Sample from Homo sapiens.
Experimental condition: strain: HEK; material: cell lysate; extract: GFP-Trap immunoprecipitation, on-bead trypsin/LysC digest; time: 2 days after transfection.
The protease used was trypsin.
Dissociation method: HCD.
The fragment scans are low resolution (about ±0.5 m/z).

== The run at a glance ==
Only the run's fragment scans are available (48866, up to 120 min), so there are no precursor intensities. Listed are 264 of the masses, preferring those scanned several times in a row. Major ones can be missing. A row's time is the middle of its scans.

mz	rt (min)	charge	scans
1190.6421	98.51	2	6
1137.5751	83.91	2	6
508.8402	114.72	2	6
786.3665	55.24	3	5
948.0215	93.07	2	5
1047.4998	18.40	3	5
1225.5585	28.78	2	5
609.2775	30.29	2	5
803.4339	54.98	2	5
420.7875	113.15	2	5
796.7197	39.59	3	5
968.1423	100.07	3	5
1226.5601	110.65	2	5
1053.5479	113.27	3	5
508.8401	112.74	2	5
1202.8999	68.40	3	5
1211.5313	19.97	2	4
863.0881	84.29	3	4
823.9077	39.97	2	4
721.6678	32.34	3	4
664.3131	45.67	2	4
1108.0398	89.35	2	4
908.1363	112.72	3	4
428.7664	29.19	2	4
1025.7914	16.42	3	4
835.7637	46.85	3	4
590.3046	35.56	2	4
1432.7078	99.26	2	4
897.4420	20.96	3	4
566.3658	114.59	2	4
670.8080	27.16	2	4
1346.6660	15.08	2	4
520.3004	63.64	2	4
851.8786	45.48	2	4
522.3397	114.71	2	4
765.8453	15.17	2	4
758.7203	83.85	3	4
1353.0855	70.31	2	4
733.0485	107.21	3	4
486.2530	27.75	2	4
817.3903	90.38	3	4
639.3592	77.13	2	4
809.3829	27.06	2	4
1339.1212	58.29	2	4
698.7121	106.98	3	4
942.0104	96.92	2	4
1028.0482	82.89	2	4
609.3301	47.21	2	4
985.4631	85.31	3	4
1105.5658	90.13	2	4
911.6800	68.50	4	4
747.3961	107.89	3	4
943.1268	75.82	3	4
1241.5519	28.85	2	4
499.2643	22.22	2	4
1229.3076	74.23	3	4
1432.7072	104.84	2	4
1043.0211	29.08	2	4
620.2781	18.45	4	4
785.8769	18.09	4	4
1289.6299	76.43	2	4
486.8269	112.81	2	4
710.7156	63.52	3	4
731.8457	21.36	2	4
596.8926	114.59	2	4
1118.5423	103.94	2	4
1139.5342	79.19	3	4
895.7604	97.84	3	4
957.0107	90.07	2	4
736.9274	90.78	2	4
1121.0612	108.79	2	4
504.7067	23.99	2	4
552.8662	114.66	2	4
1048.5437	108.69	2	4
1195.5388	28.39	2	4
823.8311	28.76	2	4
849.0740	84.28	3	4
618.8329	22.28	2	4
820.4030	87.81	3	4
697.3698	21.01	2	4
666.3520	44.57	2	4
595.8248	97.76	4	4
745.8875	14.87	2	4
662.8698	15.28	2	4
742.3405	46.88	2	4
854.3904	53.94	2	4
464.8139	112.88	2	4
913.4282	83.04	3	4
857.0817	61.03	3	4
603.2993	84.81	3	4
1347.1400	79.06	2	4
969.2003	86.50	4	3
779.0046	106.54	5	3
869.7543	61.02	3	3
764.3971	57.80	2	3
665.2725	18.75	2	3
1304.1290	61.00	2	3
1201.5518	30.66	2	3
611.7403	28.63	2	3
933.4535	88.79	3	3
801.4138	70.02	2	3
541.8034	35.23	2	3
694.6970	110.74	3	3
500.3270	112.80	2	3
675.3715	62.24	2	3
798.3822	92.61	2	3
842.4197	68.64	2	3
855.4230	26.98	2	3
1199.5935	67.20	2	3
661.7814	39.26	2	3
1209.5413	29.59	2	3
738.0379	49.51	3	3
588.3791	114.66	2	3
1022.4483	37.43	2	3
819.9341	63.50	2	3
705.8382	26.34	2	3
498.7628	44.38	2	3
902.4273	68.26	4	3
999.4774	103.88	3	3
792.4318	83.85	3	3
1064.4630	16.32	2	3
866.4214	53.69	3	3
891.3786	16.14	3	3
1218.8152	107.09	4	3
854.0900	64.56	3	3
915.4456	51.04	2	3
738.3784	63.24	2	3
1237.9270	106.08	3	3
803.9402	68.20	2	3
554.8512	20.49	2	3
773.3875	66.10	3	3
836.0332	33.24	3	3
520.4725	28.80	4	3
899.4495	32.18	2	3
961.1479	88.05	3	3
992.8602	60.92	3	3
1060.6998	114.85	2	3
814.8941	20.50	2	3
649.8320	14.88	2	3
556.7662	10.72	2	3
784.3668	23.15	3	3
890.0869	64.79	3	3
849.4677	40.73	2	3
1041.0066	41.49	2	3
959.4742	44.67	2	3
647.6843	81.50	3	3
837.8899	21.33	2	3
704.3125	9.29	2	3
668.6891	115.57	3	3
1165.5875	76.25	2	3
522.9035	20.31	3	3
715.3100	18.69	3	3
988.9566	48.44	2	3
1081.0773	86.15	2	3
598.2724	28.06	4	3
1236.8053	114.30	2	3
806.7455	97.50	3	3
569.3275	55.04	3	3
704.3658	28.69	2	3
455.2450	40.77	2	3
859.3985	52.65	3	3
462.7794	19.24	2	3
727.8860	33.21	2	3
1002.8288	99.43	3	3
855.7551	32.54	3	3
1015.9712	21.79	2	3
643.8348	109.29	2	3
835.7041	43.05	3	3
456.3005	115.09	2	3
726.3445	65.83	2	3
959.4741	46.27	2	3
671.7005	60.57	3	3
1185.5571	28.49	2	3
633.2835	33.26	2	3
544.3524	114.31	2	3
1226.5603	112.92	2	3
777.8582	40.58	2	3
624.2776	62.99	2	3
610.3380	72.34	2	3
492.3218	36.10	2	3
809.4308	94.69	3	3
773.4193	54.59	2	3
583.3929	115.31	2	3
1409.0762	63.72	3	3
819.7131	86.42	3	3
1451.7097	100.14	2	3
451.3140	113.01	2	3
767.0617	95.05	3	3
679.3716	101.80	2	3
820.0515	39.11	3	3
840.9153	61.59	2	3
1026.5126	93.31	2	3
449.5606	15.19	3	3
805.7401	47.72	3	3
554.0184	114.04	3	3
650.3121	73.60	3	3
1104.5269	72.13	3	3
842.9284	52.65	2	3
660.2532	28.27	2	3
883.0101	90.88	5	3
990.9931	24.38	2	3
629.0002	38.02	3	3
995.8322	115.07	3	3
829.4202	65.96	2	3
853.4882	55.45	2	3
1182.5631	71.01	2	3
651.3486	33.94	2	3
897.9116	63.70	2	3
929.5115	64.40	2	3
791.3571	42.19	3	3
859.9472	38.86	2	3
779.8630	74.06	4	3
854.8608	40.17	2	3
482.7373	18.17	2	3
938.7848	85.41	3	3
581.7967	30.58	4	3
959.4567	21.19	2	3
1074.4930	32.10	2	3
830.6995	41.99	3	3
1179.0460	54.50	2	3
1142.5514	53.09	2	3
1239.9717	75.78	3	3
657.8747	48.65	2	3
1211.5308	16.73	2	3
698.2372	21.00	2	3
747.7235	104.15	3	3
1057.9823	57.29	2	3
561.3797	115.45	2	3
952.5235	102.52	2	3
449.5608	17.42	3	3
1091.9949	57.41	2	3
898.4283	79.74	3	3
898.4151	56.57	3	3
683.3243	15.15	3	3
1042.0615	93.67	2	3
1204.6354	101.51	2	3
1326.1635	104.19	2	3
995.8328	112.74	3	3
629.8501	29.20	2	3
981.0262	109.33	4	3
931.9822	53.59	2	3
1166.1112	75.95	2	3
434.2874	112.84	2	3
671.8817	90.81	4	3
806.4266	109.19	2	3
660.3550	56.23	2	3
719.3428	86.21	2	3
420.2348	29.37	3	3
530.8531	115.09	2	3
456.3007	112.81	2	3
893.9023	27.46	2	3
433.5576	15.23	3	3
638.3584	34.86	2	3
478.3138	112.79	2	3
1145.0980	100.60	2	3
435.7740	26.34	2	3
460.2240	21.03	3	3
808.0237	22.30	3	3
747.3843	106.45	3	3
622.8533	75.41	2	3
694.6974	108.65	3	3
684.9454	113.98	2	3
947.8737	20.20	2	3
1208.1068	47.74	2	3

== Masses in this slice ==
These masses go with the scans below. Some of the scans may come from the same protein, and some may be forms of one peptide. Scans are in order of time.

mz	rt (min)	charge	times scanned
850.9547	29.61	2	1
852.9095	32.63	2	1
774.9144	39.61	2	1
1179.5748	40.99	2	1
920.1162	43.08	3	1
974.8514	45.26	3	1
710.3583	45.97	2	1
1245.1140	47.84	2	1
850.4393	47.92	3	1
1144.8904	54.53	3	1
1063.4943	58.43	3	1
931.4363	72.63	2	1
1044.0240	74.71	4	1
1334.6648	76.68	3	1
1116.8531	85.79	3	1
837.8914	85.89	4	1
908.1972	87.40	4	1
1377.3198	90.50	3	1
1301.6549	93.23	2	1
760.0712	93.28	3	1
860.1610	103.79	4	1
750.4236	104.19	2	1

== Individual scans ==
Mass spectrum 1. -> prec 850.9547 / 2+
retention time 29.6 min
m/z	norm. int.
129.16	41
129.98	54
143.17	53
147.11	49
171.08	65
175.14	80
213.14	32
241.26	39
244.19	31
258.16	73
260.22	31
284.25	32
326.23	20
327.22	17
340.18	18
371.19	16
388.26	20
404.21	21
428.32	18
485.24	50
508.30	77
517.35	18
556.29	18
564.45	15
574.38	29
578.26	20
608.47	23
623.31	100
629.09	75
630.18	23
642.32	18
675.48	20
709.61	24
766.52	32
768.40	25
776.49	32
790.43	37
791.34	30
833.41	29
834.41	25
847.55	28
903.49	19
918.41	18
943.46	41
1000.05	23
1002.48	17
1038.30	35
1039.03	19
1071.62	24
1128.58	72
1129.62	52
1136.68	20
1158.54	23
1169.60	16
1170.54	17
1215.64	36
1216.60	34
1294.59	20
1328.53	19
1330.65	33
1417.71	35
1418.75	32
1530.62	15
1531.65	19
Interpretation: AVLSDSPQLSEGKEIK
Match probability: 0.99
From: HAUS augmin-like complex subunit 6 (HAUS6, Q7Z4H7)
Interpreted peaks:
y1 147.11
y2 260.22
y4 517.35
y5 574.38
y7 790.43
y8 903.49
y10 1128.58
y11 1215.64
y11^2+ 608.47
y12 1330.65
y13 1417.71
y13^2+ 709.61
b2 171.08
b3 284.25
b4 371.19
y1-18 129.16
b13-18 1294.59
a2 143.17
a7 642.32
y5-18 or b6-17 556.29
y10 13C 1129.62
y11 13C 1216.60
y13 13C 1418.75

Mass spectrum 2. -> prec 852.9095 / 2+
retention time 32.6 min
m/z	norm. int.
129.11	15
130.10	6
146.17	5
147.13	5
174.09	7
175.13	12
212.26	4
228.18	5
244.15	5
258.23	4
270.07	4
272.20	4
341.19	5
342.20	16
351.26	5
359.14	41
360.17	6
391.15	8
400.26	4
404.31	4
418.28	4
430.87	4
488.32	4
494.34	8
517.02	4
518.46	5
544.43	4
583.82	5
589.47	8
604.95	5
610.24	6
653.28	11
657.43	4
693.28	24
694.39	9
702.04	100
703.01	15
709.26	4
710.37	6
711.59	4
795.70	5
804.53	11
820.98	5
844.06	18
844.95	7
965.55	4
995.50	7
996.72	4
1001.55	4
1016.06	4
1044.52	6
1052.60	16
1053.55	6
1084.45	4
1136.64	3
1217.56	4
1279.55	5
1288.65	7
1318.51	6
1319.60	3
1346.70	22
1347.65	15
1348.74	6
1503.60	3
Interpretation: [+42.0106]-MEPPRGPPANGAEPSR
Match probability: 0.99
From: Serine/threonine-protein kinase A-Raf (ARAF, P10398)
Interpreted peaks:
y1 175.13
y3 359.14
y4 488.32
y10 995.50
y11 1052.60
y12^2+ 604.95
y14^2+ 702.04
b1 174.09
b3 400.26
b5 653.28
b6 710.37
b12 1217.56
b13 1346.70
y2-18 244.15
y3-18 341.19
y3-17 342.20
y13-17 1288.65
b6-17 693.28
a1 146.17
parent-18^2+ 844.06
y3 13C 360.17
b6-17 13C 694.39
y11 13C 1053.55
b13 13C 1347.65

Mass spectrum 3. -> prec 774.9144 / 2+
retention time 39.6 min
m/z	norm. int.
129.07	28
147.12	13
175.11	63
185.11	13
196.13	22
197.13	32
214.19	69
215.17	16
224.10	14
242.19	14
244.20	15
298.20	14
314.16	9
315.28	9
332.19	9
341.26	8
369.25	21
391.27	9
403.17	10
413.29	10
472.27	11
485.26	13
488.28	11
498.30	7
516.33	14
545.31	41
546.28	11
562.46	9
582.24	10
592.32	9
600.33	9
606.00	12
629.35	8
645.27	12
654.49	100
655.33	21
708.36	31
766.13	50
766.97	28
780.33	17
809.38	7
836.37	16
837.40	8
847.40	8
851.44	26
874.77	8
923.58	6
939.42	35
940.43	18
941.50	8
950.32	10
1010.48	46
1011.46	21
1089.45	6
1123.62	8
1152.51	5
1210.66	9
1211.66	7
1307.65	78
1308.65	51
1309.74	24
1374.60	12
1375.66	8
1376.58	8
Interpretation: QLPSLACKYPVSSR
Match probability: 0.90
From: Lamina-associated polypeptide 2, isoform alpha (TMPO, P42166)
Interpreted peaks:
y1 175.11
y5 545.31
y6 708.36
y7 836.37
y8 939.42
y9 1010.48
y10 1123.62
y10^2+ 562.46
y11 1210.66
y11^2+ 606.00
y12 1307.65
y12^2+ 654.49
b2 242.19
b13 1374.60
y2-18 244.20
y3-17 332.19
b2-18 224.10
b6-18 592.32
a2 214.19
a6 582.24
parent-18^2+ 766.13
y5 13C 546.28
y7 13C 837.40
y8 13C 940.43
y9 13C 1011.46
y11 13C 1211.66
y12 13C 1308.65
b13 13C 1375.66

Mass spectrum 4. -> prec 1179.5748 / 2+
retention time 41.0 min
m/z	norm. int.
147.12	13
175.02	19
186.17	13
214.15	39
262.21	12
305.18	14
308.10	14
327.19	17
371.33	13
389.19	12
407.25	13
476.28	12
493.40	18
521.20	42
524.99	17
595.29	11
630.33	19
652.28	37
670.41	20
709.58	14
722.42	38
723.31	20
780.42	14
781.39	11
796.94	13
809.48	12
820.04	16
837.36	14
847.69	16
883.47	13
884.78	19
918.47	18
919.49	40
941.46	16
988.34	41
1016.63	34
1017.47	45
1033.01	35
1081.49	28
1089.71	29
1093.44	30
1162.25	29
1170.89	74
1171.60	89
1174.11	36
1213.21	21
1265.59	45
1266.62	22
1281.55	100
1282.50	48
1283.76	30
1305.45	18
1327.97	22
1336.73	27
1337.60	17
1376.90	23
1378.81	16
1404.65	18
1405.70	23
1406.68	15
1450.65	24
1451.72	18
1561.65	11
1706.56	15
Interpretation: NVLGHMQQGGAPSPFDRNFGTK
Match probability: 0.99
From: ATP-dependent 6-phosphofructokinase, platelet type (PFKP, Q01813)
Interpreted peaks:
y1 147.12
y3 305.18
y6 722.42
y7 837.36
y9 1081.49
y11 1265.59
y12 1336.73
y14 1450.65
y17^2+ 919.49
y18^2+ 988.34
y19^2+ 1016.63
b2 214.15
b3 327.19
b5 521.20
b6 652.28
b7 780.42
b11 1093.44
y15-17 1561.65
a2 186.17
parent-18^2+ 1170.89
y6 13C 723.31
y11 13C 1266.62
y12 13C 1337.60
y14 13C 1451.72

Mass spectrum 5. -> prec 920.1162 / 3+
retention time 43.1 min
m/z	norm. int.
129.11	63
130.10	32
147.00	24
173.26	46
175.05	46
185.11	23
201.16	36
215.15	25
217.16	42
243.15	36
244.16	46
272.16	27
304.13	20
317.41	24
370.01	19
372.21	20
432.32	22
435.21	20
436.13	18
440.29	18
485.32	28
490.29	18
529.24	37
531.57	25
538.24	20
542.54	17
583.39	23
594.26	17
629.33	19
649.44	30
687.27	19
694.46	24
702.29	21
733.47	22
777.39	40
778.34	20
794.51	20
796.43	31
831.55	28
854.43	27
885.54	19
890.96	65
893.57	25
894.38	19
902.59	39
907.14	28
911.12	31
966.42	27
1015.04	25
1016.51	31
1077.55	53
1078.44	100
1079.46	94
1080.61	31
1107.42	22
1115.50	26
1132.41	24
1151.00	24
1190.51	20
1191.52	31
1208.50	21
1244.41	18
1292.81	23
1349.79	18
Interpretation: SIAACHNVGLLAHDGQVNEDGQPDLGK
Match probability: 0.90
From: Cytochrome c oxidase assembly factor 7 (COA7, Q96BR5)
Interpreted peaks:
y1 147.00
y3 317.41
y4 432.32
y5 529.24
y23^2+ 1208.50
y24^2+ 1244.41
b2 201.16
b3 272.16
b6 583.39
b8 796.43
b10 966.42
b14^2+ 702.29
b16^2+ 794.51
b22^2+ 1115.50
y1-18 129.11
y16-18^2+ 831.55
a2 173.26
a3 244.16

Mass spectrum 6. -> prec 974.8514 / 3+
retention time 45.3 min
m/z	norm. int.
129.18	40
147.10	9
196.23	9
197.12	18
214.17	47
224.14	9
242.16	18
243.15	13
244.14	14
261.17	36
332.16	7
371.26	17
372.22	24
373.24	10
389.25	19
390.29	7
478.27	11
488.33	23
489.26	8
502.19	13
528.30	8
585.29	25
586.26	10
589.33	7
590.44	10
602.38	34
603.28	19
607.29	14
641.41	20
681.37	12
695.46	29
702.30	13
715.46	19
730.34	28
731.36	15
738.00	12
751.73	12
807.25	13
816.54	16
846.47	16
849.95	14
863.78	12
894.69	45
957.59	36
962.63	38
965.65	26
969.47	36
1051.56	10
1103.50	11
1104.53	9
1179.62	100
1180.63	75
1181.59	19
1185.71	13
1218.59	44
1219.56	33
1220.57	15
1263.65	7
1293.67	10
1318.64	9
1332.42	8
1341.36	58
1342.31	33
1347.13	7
Interpretation: QLPSAGPDKNLVTGDHIPTPQDLPQRK
Match probability: 0.90
From: Alpha-endosulfine (ENSA, O43768)
Interpreted peaks:
y1 147.10
y4 528.30
y5 641.41
y10 1179.62
y10^2+ 590.44
y12^2+ 715.46
y25^2+ 1341.36
b2 242.16
y1-18 129.18
y25-18^2+ 1332.42
b2-18 224.14
b11-18 1103.50
b19-18^2+ 962.63
a2 214.17
y25^3+ or b9 894.69
b11-18 13C 1104.53
y10 13C 1180.63

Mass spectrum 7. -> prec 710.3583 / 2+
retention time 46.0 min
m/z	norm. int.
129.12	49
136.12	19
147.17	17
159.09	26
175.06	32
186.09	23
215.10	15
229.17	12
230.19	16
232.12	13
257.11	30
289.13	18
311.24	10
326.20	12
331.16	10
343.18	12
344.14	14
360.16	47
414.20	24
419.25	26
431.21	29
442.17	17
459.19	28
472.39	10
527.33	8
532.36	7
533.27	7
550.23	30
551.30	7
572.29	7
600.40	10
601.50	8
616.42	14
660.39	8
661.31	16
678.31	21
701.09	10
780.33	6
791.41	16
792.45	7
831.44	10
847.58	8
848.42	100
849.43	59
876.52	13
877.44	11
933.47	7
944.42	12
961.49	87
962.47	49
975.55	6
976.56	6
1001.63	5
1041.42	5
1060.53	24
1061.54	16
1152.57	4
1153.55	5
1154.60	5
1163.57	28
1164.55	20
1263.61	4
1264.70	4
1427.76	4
Interpretation: AGQCVIGLQMGTNK
Match probability: 0.90
From: Calponin-2 (CNN2, Q99439)
Interpreted peaks:
y1 147.17
y4 419.25
y5 550.23
y6 678.31
y7 791.41
y8 848.42
y9 961.49
y10 1060.53
y11 1163.57
b3 257.11
b4 360.16
b5 459.19
b6 572.29
b10 1001.63
y3-18 344.14
y5-18 532.36
y5-17 533.27
y6-18 660.39
y6-17 661.31
y8-17 831.44
y9-17 944.42
y9-18^2+ 472.39
b4-17 343.18
b5-17 442.17
b11-17 1041.42
a3 229.17
a5 431.21
b2 or y1-18 129.12
y5 13C 551.30
y7 13C 792.45
y8 13C 849.43
y9 13C 962.47
y10 13C 1061.54
y11 13C 1164.55

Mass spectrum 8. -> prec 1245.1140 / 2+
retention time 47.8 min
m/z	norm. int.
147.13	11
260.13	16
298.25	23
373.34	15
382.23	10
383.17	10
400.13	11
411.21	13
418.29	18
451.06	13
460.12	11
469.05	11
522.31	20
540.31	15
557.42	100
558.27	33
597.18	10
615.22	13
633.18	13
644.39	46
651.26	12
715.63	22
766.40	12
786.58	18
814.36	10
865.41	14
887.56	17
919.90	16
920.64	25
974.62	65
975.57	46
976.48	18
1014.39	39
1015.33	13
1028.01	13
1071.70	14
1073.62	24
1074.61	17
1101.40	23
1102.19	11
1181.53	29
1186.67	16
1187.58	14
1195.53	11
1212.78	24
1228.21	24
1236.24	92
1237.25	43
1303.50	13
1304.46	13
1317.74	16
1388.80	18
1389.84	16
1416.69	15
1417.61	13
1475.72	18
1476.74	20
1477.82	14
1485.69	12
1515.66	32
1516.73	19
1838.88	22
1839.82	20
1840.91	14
Interpretation: SSSSSSQPEHSAMLVSTAASPSLIK
Match probability: 0.99
From: Lamina-associated polypeptide 2, isoform alpha (TMPO, P42166)
Interpreted peaks:
y1 147.13
y2 260.13
y3 373.34
y5 557.42
y6 644.39
y8 786.58
y9 887.56
y10 974.62
y11 1073.62
y12 1186.67
y13 1317.74
y14 1388.80
y15 1475.72
y18 1838.88
y18^2+ 919.90
y20^2+ 1028.01
b7 651.26
b10 1014.39
b11 1101.40
b13 1303.50
b14 1416.69
b15 1515.66
y5-17 540.31
b5-18 418.29
b7-18 633.18
parent-18^2+ 1236.24
y5 13C 558.27
y10 13C 975.57
b10 13C 1015.33
y11 13C 1074.61
y12 13C 1187.58
y14 13C 1389.84
b14 13C 1417.61
y15 13C 1476.74
b15 13C 1516.73
y18 13C 1839.82

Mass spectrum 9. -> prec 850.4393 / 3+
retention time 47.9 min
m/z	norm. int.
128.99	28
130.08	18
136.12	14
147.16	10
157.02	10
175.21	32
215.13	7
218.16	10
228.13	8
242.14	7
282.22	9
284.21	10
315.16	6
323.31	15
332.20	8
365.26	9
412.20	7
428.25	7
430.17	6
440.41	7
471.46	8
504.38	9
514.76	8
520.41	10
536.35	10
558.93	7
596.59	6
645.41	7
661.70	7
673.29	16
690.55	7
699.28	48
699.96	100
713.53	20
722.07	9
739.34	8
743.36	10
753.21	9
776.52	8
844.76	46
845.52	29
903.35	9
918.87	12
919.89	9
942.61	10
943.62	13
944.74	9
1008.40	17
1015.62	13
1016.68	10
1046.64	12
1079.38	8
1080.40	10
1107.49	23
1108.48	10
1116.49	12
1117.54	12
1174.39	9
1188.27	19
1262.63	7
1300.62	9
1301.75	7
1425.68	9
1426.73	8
Interpretation: RAYETMAGAGVPFSANGRPLASGIR
Match probability: 0.90
From: Metastasis-associated protein MTA2 (MTA2, O94776)
Interpreted peaks:
y1 175.21
y7 713.53
y13^2+ 673.29
y14^2+ 722.07
y15^3+ 514.76
y22^2+ 1080.40
b2 228.13
b4 520.41
b7^2+ 412.20
b10 1008.40
b11 1107.49
b18^2+ 918.87
b19^3+ 645.41
b24^2+ or y24-18^2+ 1188.27
parent-18^3+ 844.76
Y immonium 136.12
b11 13C 1108.48

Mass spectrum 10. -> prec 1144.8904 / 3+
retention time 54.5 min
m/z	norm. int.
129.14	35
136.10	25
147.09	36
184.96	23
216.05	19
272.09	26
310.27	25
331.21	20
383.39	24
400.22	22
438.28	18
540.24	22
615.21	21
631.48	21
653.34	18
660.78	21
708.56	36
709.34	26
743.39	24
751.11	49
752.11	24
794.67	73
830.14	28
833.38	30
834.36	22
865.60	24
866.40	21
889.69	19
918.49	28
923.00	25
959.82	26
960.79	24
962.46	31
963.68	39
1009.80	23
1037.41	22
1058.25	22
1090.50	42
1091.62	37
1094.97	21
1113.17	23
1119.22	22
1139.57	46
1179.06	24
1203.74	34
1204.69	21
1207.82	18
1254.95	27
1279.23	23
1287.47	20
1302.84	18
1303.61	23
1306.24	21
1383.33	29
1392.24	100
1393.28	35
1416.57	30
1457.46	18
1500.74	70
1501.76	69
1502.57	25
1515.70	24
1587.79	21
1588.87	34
Against scan 8, the neutral mass is about 943.44 Da heavier. Recurring here: scan 8's b13, b14, b15 and y1. Moved by the same mass: scan 8's y2 to 1203.74 (y10 here), y5 to 1500.74 (y13 here), y6 to 1587.79 (y14 here).
Interpretation: SSSSSSQPEHSAMLVSTAASPSLIKETTTGYYK
Match probability: 0.90
From: Lamina-associated polypeptide 2, isoform alpha (TMPO, P42166)
Interpreted peaks:
y1 147.09
y2 310.27
y7 833.38
y8 962.46
y9 1090.50
y10 1203.74
y13 1500.74
y13^2+ 751.11
y14 1587.79
y14^2+ 794.67
y15^2+ 830.14
y16^2+ 865.60
y18^2+ 959.82
b13 1303.61
b14 1416.57
b15 1515.70
y1-18 129.14
Y immonium 136.10
y10 13C 1204.69
y13 13C 1501.76

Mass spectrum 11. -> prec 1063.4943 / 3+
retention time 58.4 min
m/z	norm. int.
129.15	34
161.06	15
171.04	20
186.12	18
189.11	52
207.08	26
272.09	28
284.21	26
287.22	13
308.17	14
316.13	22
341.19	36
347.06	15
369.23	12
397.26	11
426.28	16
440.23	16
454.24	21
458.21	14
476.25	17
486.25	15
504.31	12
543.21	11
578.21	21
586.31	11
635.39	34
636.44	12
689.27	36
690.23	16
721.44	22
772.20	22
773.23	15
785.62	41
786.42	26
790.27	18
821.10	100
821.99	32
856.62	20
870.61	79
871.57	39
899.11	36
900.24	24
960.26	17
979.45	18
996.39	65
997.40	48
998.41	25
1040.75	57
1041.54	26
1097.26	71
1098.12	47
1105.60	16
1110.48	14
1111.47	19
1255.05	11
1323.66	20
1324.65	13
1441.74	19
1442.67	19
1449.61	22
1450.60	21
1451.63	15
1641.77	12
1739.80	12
Interpretation: KYTELPHGAISEDQAVGPADIPCDSTGQTST
Match probability: 0.90
From: dCTP pyrophosphatase 1 (DCTPP1, Q9H773)
Interpreted peaks:
y2 207.08
y3 308.17
y10 996.39
y15 1449.61
b5 635.39
b10 1110.48
b13 1441.74
b13^2+ 721.44
b14^2+ 785.62
b15^2+ 821.10
b16 1739.80
b16^2+ 870.61
b20^2+ 1040.75
b21^2+ 1097.26
b24^2+ 1255.05
y2-18 189.11
y5-17 476.25
b4-18 504.31
b17^2+ or y9 899.11
b9-18 or y10-17 979.45
b5 13C 636.44
b13 13C 1442.67
y15 13C 1450.60

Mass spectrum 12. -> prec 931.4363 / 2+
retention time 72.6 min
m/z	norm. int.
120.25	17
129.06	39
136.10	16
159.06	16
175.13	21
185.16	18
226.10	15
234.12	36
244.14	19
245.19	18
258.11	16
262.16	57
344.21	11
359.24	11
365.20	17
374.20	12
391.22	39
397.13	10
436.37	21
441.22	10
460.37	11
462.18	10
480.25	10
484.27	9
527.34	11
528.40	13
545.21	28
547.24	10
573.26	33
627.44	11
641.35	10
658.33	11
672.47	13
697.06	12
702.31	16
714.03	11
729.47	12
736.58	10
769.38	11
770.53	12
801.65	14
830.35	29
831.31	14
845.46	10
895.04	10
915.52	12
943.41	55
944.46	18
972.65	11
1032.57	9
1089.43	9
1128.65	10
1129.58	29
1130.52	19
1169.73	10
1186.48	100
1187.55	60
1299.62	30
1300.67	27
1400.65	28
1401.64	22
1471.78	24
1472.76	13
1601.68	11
Interpretation: NFEATLGWLQEHACSR
Match probability: 0.90
From: Leucine--tRNA ligase, cytoplasmic (LARS1, Q9P2J5)
Interpreted peaks:
y1 175.13
y3 365.20
y5 573.26
y6 702.31
y7 830.35
y8 943.41
y9 1129.58
y10 1186.48
y11 1299.62
y12 1400.65
y13 1471.78
y13^2+ 736.58
b3 391.22
b4 462.18
b9 1032.57
b12^2+ 714.03
b3-17 374.20
b5-18 545.21
b6-18 658.33
a2 234.12
b2-18 or y2-18 244.14
y2 or b2 262.16
W immonium 159.06
y7 13C 831.31
y8 13C 944.46
y9 13C 1130.52
y10 13C 1187.55
y11 13C 1300.67
y12 13C 1401.64
y13 13C 1472.76

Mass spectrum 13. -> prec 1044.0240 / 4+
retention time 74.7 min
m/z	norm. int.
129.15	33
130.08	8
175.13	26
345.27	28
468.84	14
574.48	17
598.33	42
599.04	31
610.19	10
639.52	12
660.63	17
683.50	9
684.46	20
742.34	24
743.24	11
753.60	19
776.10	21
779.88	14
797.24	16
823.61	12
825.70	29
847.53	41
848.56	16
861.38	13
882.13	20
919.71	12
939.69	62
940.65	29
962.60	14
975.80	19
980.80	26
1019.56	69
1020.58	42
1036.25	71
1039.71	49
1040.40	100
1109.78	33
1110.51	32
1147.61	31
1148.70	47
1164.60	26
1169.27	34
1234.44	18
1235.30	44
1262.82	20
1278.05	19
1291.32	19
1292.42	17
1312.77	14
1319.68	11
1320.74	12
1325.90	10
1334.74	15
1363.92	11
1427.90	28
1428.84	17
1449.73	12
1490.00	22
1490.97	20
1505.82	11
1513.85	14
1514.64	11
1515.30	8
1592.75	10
Interpretation: KPRPTRAEGSDVANAVLDGADCIMLSGETAKGDYPLEAVR
Match probability: 0.90
From: Pyruvate kinase PKM (PKM, P14618)
Interpreted peaks:
y1 175.13
y3 345.27
y6 684.46
y7 847.53
y8 962.60
y9 1019.56
y10 1147.61
y10^2+ 574.48
y12 1319.68
y12^2+ 660.63
y14 1505.82
y14^2+ 753.60
y15 1592.75
y18^2+ 975.80
y22^2+ 1148.70
y24^2+ 1262.82
y29^2+ 1490.00
b8^2+ 468.84
b11^2+ 598.33
b13^2+ 683.50
b15^2+ 776.10
b16^2+ 825.70
b17^2+ 882.13
b18^2+ 939.69
b22^3+ 742.34
b23^2+ 1169.27
b23^3+ 779.88
b24^3+ 823.61
b25^2+ 1291.32
b25^3+ 861.38
b26^2+ 1334.74
b28^2+ 1427.90
b30^2+ 1513.85
b33^3+ 1109.78
b26-18^2+ 1325.90
parent-18^4+ 1039.71
y7 13C 848.56
y9 13C 1020.58

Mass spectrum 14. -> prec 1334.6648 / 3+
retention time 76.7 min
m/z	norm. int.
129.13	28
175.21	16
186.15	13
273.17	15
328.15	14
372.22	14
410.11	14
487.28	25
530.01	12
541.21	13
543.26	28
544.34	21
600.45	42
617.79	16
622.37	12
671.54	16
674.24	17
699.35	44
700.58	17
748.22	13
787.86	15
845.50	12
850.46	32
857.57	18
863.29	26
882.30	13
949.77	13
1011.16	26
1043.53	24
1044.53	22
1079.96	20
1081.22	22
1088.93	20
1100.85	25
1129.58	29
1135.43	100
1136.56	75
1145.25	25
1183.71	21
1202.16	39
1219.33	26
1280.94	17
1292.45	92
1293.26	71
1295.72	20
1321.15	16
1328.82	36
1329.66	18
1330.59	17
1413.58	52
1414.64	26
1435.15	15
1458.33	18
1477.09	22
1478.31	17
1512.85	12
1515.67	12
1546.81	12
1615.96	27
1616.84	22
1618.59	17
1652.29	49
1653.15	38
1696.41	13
Interpretation: VSGKDLVPNHLSYYLYN[+0.9840]HVAMWPEQSDKWPTAVR
Match probability: 0.50
Also possible: VSGKDLVPN[+0.9840]HLSYYLYNHVAMWPEQSDKWPTAVR (confidence 0.20)
Same sequence; the site is what is uncertain.
From: Leucine--tRNA ligase, cytoplasmic (LARS1, Q9P2J5), if the peptide is right
Interpreted peaks (best match):
y1 175.21
y5 543.26
y7 857.57
y12 1413.58
y25^2+ 1546.81
y27^2+ 1652.29
b4 372.22
b5 487.28
b6 600.45
b7 699.35
b14^2+ 787.86
b19^2+ 1100.85
b21^2+ 1202.16
b26^2+ 1515.67
y3-17 328.15
parent-18^3+ 1328.82
y12 13C 1414.64

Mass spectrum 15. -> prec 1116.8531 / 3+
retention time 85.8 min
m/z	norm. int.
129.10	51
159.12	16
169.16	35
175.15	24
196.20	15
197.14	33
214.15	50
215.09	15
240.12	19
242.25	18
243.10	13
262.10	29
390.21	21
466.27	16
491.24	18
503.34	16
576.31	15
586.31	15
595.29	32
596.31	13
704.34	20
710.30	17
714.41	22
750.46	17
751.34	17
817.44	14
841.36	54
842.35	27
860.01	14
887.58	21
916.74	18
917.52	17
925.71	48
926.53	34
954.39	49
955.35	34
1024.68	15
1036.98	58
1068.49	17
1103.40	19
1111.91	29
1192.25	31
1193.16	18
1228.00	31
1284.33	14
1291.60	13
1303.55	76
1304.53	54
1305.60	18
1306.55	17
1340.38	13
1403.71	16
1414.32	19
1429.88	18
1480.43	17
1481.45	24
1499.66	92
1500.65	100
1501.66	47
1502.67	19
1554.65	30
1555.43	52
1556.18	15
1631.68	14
Interpretation: FNQTYQLAHGTAEEKMPVWYIMDEFGSR
Match probability: 0.99
From: Tubulin--tyrosine ligase-like protein 12 (TTLL12, Q14166)
Interpreted peaks:
y1 175.15
y4 466.27
y5 595.29
y6 710.30
y7 841.36
y8 954.39
y10 1303.55
y12 1499.66
y12^2+ 750.46
y20^2+ 1192.25
y21^2+ 1228.00
y22^2+ 1284.33
y24^2+ 1429.88
y25^2+ 1480.43
b3 390.21
b4 491.24
b9 1103.40
b15^2+ 860.01
b16^2+ 925.71
y2 or b2 262.10
W immonium 159.12
y5 13C 596.31
y7 13C 842.35
y8 13C 955.35
y10 13C 1304.53
y12 13C 1500.65

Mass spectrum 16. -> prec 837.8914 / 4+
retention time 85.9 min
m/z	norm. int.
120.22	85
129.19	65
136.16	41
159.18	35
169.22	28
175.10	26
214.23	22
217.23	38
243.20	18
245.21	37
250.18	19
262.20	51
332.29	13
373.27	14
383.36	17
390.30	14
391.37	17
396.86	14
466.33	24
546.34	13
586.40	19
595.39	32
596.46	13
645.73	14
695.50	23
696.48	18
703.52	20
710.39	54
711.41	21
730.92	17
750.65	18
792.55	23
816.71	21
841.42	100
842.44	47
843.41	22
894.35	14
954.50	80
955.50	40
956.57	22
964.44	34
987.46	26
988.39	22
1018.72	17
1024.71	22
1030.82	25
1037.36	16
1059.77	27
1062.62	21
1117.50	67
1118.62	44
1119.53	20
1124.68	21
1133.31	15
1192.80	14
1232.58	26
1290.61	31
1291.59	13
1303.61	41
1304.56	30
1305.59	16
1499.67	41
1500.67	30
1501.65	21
The same neutral mass as scan 15, at another charge and at about the same time. Recurring here: that scan's y4, y5, y6, y7, y8, y10, y12 and y12^2+.
Interpretation: FNQTYQLAHGTAEEKMPVWYIMDEFGSR
Match probability: 0.85
From: Tubulin--tyrosine ligase-like protein 12 (TTLL12, Q14166)
Interpreted peaks:
y1 175.10
y4 466.33
y5 595.39
y6 710.39
y7 841.42
y8 954.50
y9 1117.50
y10 1303.61
y12 1499.67
y12^2+ 750.65
y25^3+ 987.46
b3 390.30
b3-17 373.27
y2-17 or b2-17 245.21
y2 or b2 262.20
F immonium 120.22
Y immonium 136.16
W immonium 159.18
y5 13C 596.46
y6 13C 711.41
y7 13C 842.44
y8 13C 955.50
y9 13C 1118.62
y10 13C 1304.56
y12 13C 1500.67

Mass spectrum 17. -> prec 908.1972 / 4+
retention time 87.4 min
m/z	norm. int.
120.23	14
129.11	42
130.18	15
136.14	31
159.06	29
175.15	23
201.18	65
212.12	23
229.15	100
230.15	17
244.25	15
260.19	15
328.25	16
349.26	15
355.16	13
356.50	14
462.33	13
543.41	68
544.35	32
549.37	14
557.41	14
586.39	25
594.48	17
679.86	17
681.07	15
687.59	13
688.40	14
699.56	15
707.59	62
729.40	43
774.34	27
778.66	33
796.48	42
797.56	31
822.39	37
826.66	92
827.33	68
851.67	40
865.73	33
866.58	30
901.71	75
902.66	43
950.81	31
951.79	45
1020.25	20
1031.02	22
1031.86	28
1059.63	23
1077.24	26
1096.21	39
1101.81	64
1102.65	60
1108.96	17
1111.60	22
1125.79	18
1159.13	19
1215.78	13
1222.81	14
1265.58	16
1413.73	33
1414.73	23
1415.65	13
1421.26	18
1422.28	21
Interpretation: DLVPNHLSYYLYNHVAMWPEQSDKWPTAVR
Match probability: 0.99
From: Leucine--tRNA ligase, cytoplasmic (LARS1, Q9P2J5)
Interpreted peaks:
y1 175.15
y5 543.41
y6 729.40
y9 1059.63
y10^2+ 594.48
y12 1413.73
y12^2+ 707.59
y15^2+ 901.71
y23^2+ 1421.26
y27^3+ 1101.81
b2 229.15
b3 328.25
b14^2+ 865.73
b18^2+ 1108.96
b27^3+ 1096.21
a2 201.18
b16^2+ or y16^2+ 950.81
Y immonium 136.14
W immonium 159.06
y5 13C 544.35
y12 13C 1414.73

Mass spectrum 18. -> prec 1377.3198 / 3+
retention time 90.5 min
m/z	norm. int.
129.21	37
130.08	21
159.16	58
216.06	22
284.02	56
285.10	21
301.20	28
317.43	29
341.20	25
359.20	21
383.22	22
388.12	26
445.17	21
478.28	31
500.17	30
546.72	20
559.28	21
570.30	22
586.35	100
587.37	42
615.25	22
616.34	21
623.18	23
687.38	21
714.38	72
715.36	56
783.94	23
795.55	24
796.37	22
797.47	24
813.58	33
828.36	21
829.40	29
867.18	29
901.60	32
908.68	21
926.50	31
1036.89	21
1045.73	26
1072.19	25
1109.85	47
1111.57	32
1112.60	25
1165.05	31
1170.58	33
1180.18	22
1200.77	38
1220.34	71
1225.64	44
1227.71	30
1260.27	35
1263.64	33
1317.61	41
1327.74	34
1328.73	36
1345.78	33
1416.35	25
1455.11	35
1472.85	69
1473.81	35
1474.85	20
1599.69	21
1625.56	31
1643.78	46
Interpretation: not identified

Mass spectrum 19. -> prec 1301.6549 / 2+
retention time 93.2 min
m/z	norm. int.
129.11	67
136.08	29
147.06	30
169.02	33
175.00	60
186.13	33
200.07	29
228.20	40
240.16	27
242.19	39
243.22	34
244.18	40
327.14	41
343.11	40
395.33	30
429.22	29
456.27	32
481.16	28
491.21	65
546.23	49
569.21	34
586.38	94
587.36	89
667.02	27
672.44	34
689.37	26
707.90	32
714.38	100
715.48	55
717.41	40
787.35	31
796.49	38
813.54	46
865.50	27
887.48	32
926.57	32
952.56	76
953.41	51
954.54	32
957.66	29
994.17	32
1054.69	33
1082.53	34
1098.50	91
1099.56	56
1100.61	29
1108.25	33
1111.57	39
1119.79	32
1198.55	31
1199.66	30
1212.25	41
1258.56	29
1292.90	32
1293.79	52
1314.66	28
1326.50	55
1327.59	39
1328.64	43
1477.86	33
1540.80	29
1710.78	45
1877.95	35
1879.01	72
Interpretation: VQDLFCSVGLNVN[+0.9840]NPHFLIMQGR
Match probability: 0.60
Also possible: VQDLFCSVGLNVNN[+0.9840]PHFLIMQGR (confidence 0.20); VQDLFCSVGLN[+0.9840]VNNPHFLIMQGR (confidence 0.05)
From: Structural maintenance of chromosomes protein 2 (SMC2, O95347)
Interpreted peaks (best match):
y1 175.00
y4 491.21
y6 717.41
y9 1098.50
y11 1327.59
y13 1540.80
y15 1710.78
b2 228.20
b3 343.11
b4 456.27
b6-17 689.37
b12-17 1258.56
a2 200.07
parent-18^2+ 1292.90
y9 13C 1099.56

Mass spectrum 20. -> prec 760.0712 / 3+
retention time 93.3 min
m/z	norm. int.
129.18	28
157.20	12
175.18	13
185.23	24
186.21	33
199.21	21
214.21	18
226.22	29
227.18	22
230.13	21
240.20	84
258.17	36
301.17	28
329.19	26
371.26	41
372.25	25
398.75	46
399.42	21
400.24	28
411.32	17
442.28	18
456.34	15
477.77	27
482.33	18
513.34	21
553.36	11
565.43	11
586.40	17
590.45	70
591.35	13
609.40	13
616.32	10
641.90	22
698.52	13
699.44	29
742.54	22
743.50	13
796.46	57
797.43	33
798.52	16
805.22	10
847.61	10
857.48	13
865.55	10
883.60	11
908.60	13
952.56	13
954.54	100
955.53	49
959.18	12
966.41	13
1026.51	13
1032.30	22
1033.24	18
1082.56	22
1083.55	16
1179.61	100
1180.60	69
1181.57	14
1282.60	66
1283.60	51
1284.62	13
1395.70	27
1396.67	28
Interpretation: GTVLLADNVICPGAPDFLAHVR
Match probability: 0.90
From: Catechol O-methyltransferase (COMT, P21964)
Interpreted peaks:
y1 175.18
y3 411.32
y4 482.33
y6 742.54
y7 857.48
y8 954.54
y8^2+ 477.77
y9^2+ 513.34
y10 1082.56
y11 1179.61
y11^2+ 590.45
y12 1282.60
y12^2+ 641.90
y13 1395.70
y13^2+ 698.52
y15^2+ 805.22
b3 258.17
b4 371.26
b4^2+ 186.21
b9 883.60
y1-18 157.20
b3-18 240.20
b9-18 865.55
a3 230.13
a5 456.34
y6 13C 743.50
y8 13C 955.53
y10 13C 1083.55
y11 13C 1180.60
y12 13C 1283.60
y13 13C 1396.67

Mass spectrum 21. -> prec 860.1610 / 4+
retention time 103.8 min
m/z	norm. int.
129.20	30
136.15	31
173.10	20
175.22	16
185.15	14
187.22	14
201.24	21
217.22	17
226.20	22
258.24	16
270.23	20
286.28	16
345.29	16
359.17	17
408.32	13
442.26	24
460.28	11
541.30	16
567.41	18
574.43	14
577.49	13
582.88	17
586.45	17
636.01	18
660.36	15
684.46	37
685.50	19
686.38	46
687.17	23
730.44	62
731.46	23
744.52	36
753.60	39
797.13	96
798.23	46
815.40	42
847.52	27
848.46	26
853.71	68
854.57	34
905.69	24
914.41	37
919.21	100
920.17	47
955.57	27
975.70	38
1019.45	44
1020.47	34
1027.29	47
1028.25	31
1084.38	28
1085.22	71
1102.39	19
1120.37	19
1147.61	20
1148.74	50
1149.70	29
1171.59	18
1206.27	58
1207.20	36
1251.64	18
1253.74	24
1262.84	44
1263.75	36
Compared with scan 13, this peptide measures about 735.45 Da lighter. The peaks in common include that scan's y9, y10, y10^2+, y12^2+, y14^2+, y18^2+, y22^2+ and y24^2+. Moved by the same mass, divided by the ion's charge: that scan's b15^2+ to 408.32 (b9^2+ here).
Interpretation: AEGSDVANAVLDGADCIMLSGETAKGDYPLEAVR
Match probability: 0.90
From: Pyruvate kinase PKM (PKM, P14618)
Interpreted peaks:
y1 175.22
y3 345.29
y6 684.46
y7 847.52
y9 1019.45
y10 1147.61
y10^2+ 574.43
y12^2+ 660.36
y14^2+ 753.60
y15^2+ 797.13
y16^2+ 853.71
y17^2+ 919.21
y18^2+ 975.70
y19^2+ 1027.29
y20^2+ 1084.38
y21^2+ 1120.37
y22^2+ 1148.74
y23^2+ 1206.27
y24^2+ 1262.84
b2 201.24
b3 258.24
b5 460.28
b8 744.52
b9 815.40
b9^2+ 408.32
b10 914.41
b14^2+ 636.01
b5-18 442.26
b6-18 541.30
a13 1171.59
y24-18^2+ or b14-17 1253.74
Y immonium 136.15
y6 13C 685.50
y9 13C 1020.47

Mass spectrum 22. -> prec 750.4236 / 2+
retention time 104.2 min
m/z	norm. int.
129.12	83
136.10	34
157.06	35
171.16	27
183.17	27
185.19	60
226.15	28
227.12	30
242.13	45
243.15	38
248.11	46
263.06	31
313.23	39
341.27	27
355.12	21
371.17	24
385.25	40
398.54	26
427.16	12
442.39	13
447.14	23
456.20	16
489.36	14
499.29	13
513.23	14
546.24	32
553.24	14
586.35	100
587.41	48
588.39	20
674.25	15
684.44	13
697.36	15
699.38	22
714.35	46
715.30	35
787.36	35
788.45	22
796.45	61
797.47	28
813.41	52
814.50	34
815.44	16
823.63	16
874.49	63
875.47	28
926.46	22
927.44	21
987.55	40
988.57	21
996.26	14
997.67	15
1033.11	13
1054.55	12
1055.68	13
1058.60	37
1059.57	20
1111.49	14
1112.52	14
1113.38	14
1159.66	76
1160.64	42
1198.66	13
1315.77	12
Interpretation: LAGVTALSCWLPLR
Match probability: 0.90
From: Acyl-protein thioesterase 1 (LYPLA1, O75608)
Interpreted peaks:
y3 385.25
y5 684.44
y6 787.36
y7 874.49
y8 987.55
y9 1058.60
y10 1159.66
y12 1315.77
b2 185.19
b3 242.13
b4 341.27
b5 442.39
b6 513.23
a4 313.23
a2 or y1-18 157.06
y6 13C 788.45
y7 13C 875.47
y8 13C 988.57
y9 13C 1059.57
y10 13C 1160.64

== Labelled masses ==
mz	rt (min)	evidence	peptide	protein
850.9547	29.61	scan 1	AVLSDSPQLSEGKEIK	HAUS6
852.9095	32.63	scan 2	[+42.0106]-MEPPRGPPANGAEPSR	ARAF
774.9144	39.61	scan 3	QLPSLACKYPVSSR	TMPO
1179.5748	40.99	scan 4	NVLGHMQQGGAPSPFDRNFGTK	PFKP
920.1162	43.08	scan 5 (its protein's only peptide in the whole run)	SIAACHNVGLLAHDGQVNEDGQPDLGK	COA7 (rests on one peptide)
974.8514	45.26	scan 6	QLPSAGPDKNLVTGDHIPTPQDLPQRK	ENSA
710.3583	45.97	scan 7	AGQCVIGLQMGTNK	CNN2
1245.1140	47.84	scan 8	SSSSSSQPEHSAMLVSTAASPSLIK	TMPO
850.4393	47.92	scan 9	RAYETMAGAGVPFSANGRPLASGIR	MTA2
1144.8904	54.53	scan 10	SSSSSSQPEHSAMLVSTAASPSLIKETTTGYYK	TMPO
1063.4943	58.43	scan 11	KYTELPHGAISEDQAVGPADIPCDSTGQTST	DCTPP1
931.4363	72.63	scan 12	NFEATLGWLQEHACSR	LARS1
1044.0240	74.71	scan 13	KPRPTRAEGSDVANAVLDGADCIMLSGETAKGDYPLEAVR	PKM
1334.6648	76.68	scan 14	VSGKDLVPNHLSYYLYN[+0.9840]HVAMWPEQSDKWPTAVR (uncertain)	LARS1, if the peptide is right
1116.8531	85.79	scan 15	FNQTYQLAHGTAEEKMPVWYIMDEFGSR	TTLL12
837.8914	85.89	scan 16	FNQTYQLAHGTAEEKMPVWYIMDEFGSR	TTLL12
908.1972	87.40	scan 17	DLVPNHLSYYLYNHVAMWPEQSDKWPTAVR	LARS1
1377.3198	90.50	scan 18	no label	-
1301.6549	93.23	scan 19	VQDLFCSVGLNVN[+0.9840]NPHFLIMQGR (uncertain)	SMC2
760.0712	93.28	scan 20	GTVLLADNVICPGAPDFLAHVR	COMT
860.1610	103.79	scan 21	AEGSDVANAVLDGADCIMLSGETAKGDYPLEAVR	PKM
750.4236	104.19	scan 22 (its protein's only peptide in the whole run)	LAGVTALSCWLPLR	LYPLA1 (rests on one peptide)

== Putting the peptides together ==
- Scans 3, 8 and 10: 3 peptides of Lamina-associated polypeptide 2, isoform alpha (TMPO, P42166). These scans cover residues 291-323 and 512-525 of its 694 residues.
- Scans 12 and 17: 2 peptides of Leucine--tRNA ligase, cytoplasmic (LARS1, Q9P2J5). These scans cover residues 560-575 and 676-705 of its 1176 residues. Scan 14 may belong here too.
- Scans 13 and 21: 2 peptides of Pyruvate kinase PKM (PKM, P14618). These scans cover residues 337-376 of its 531 residues.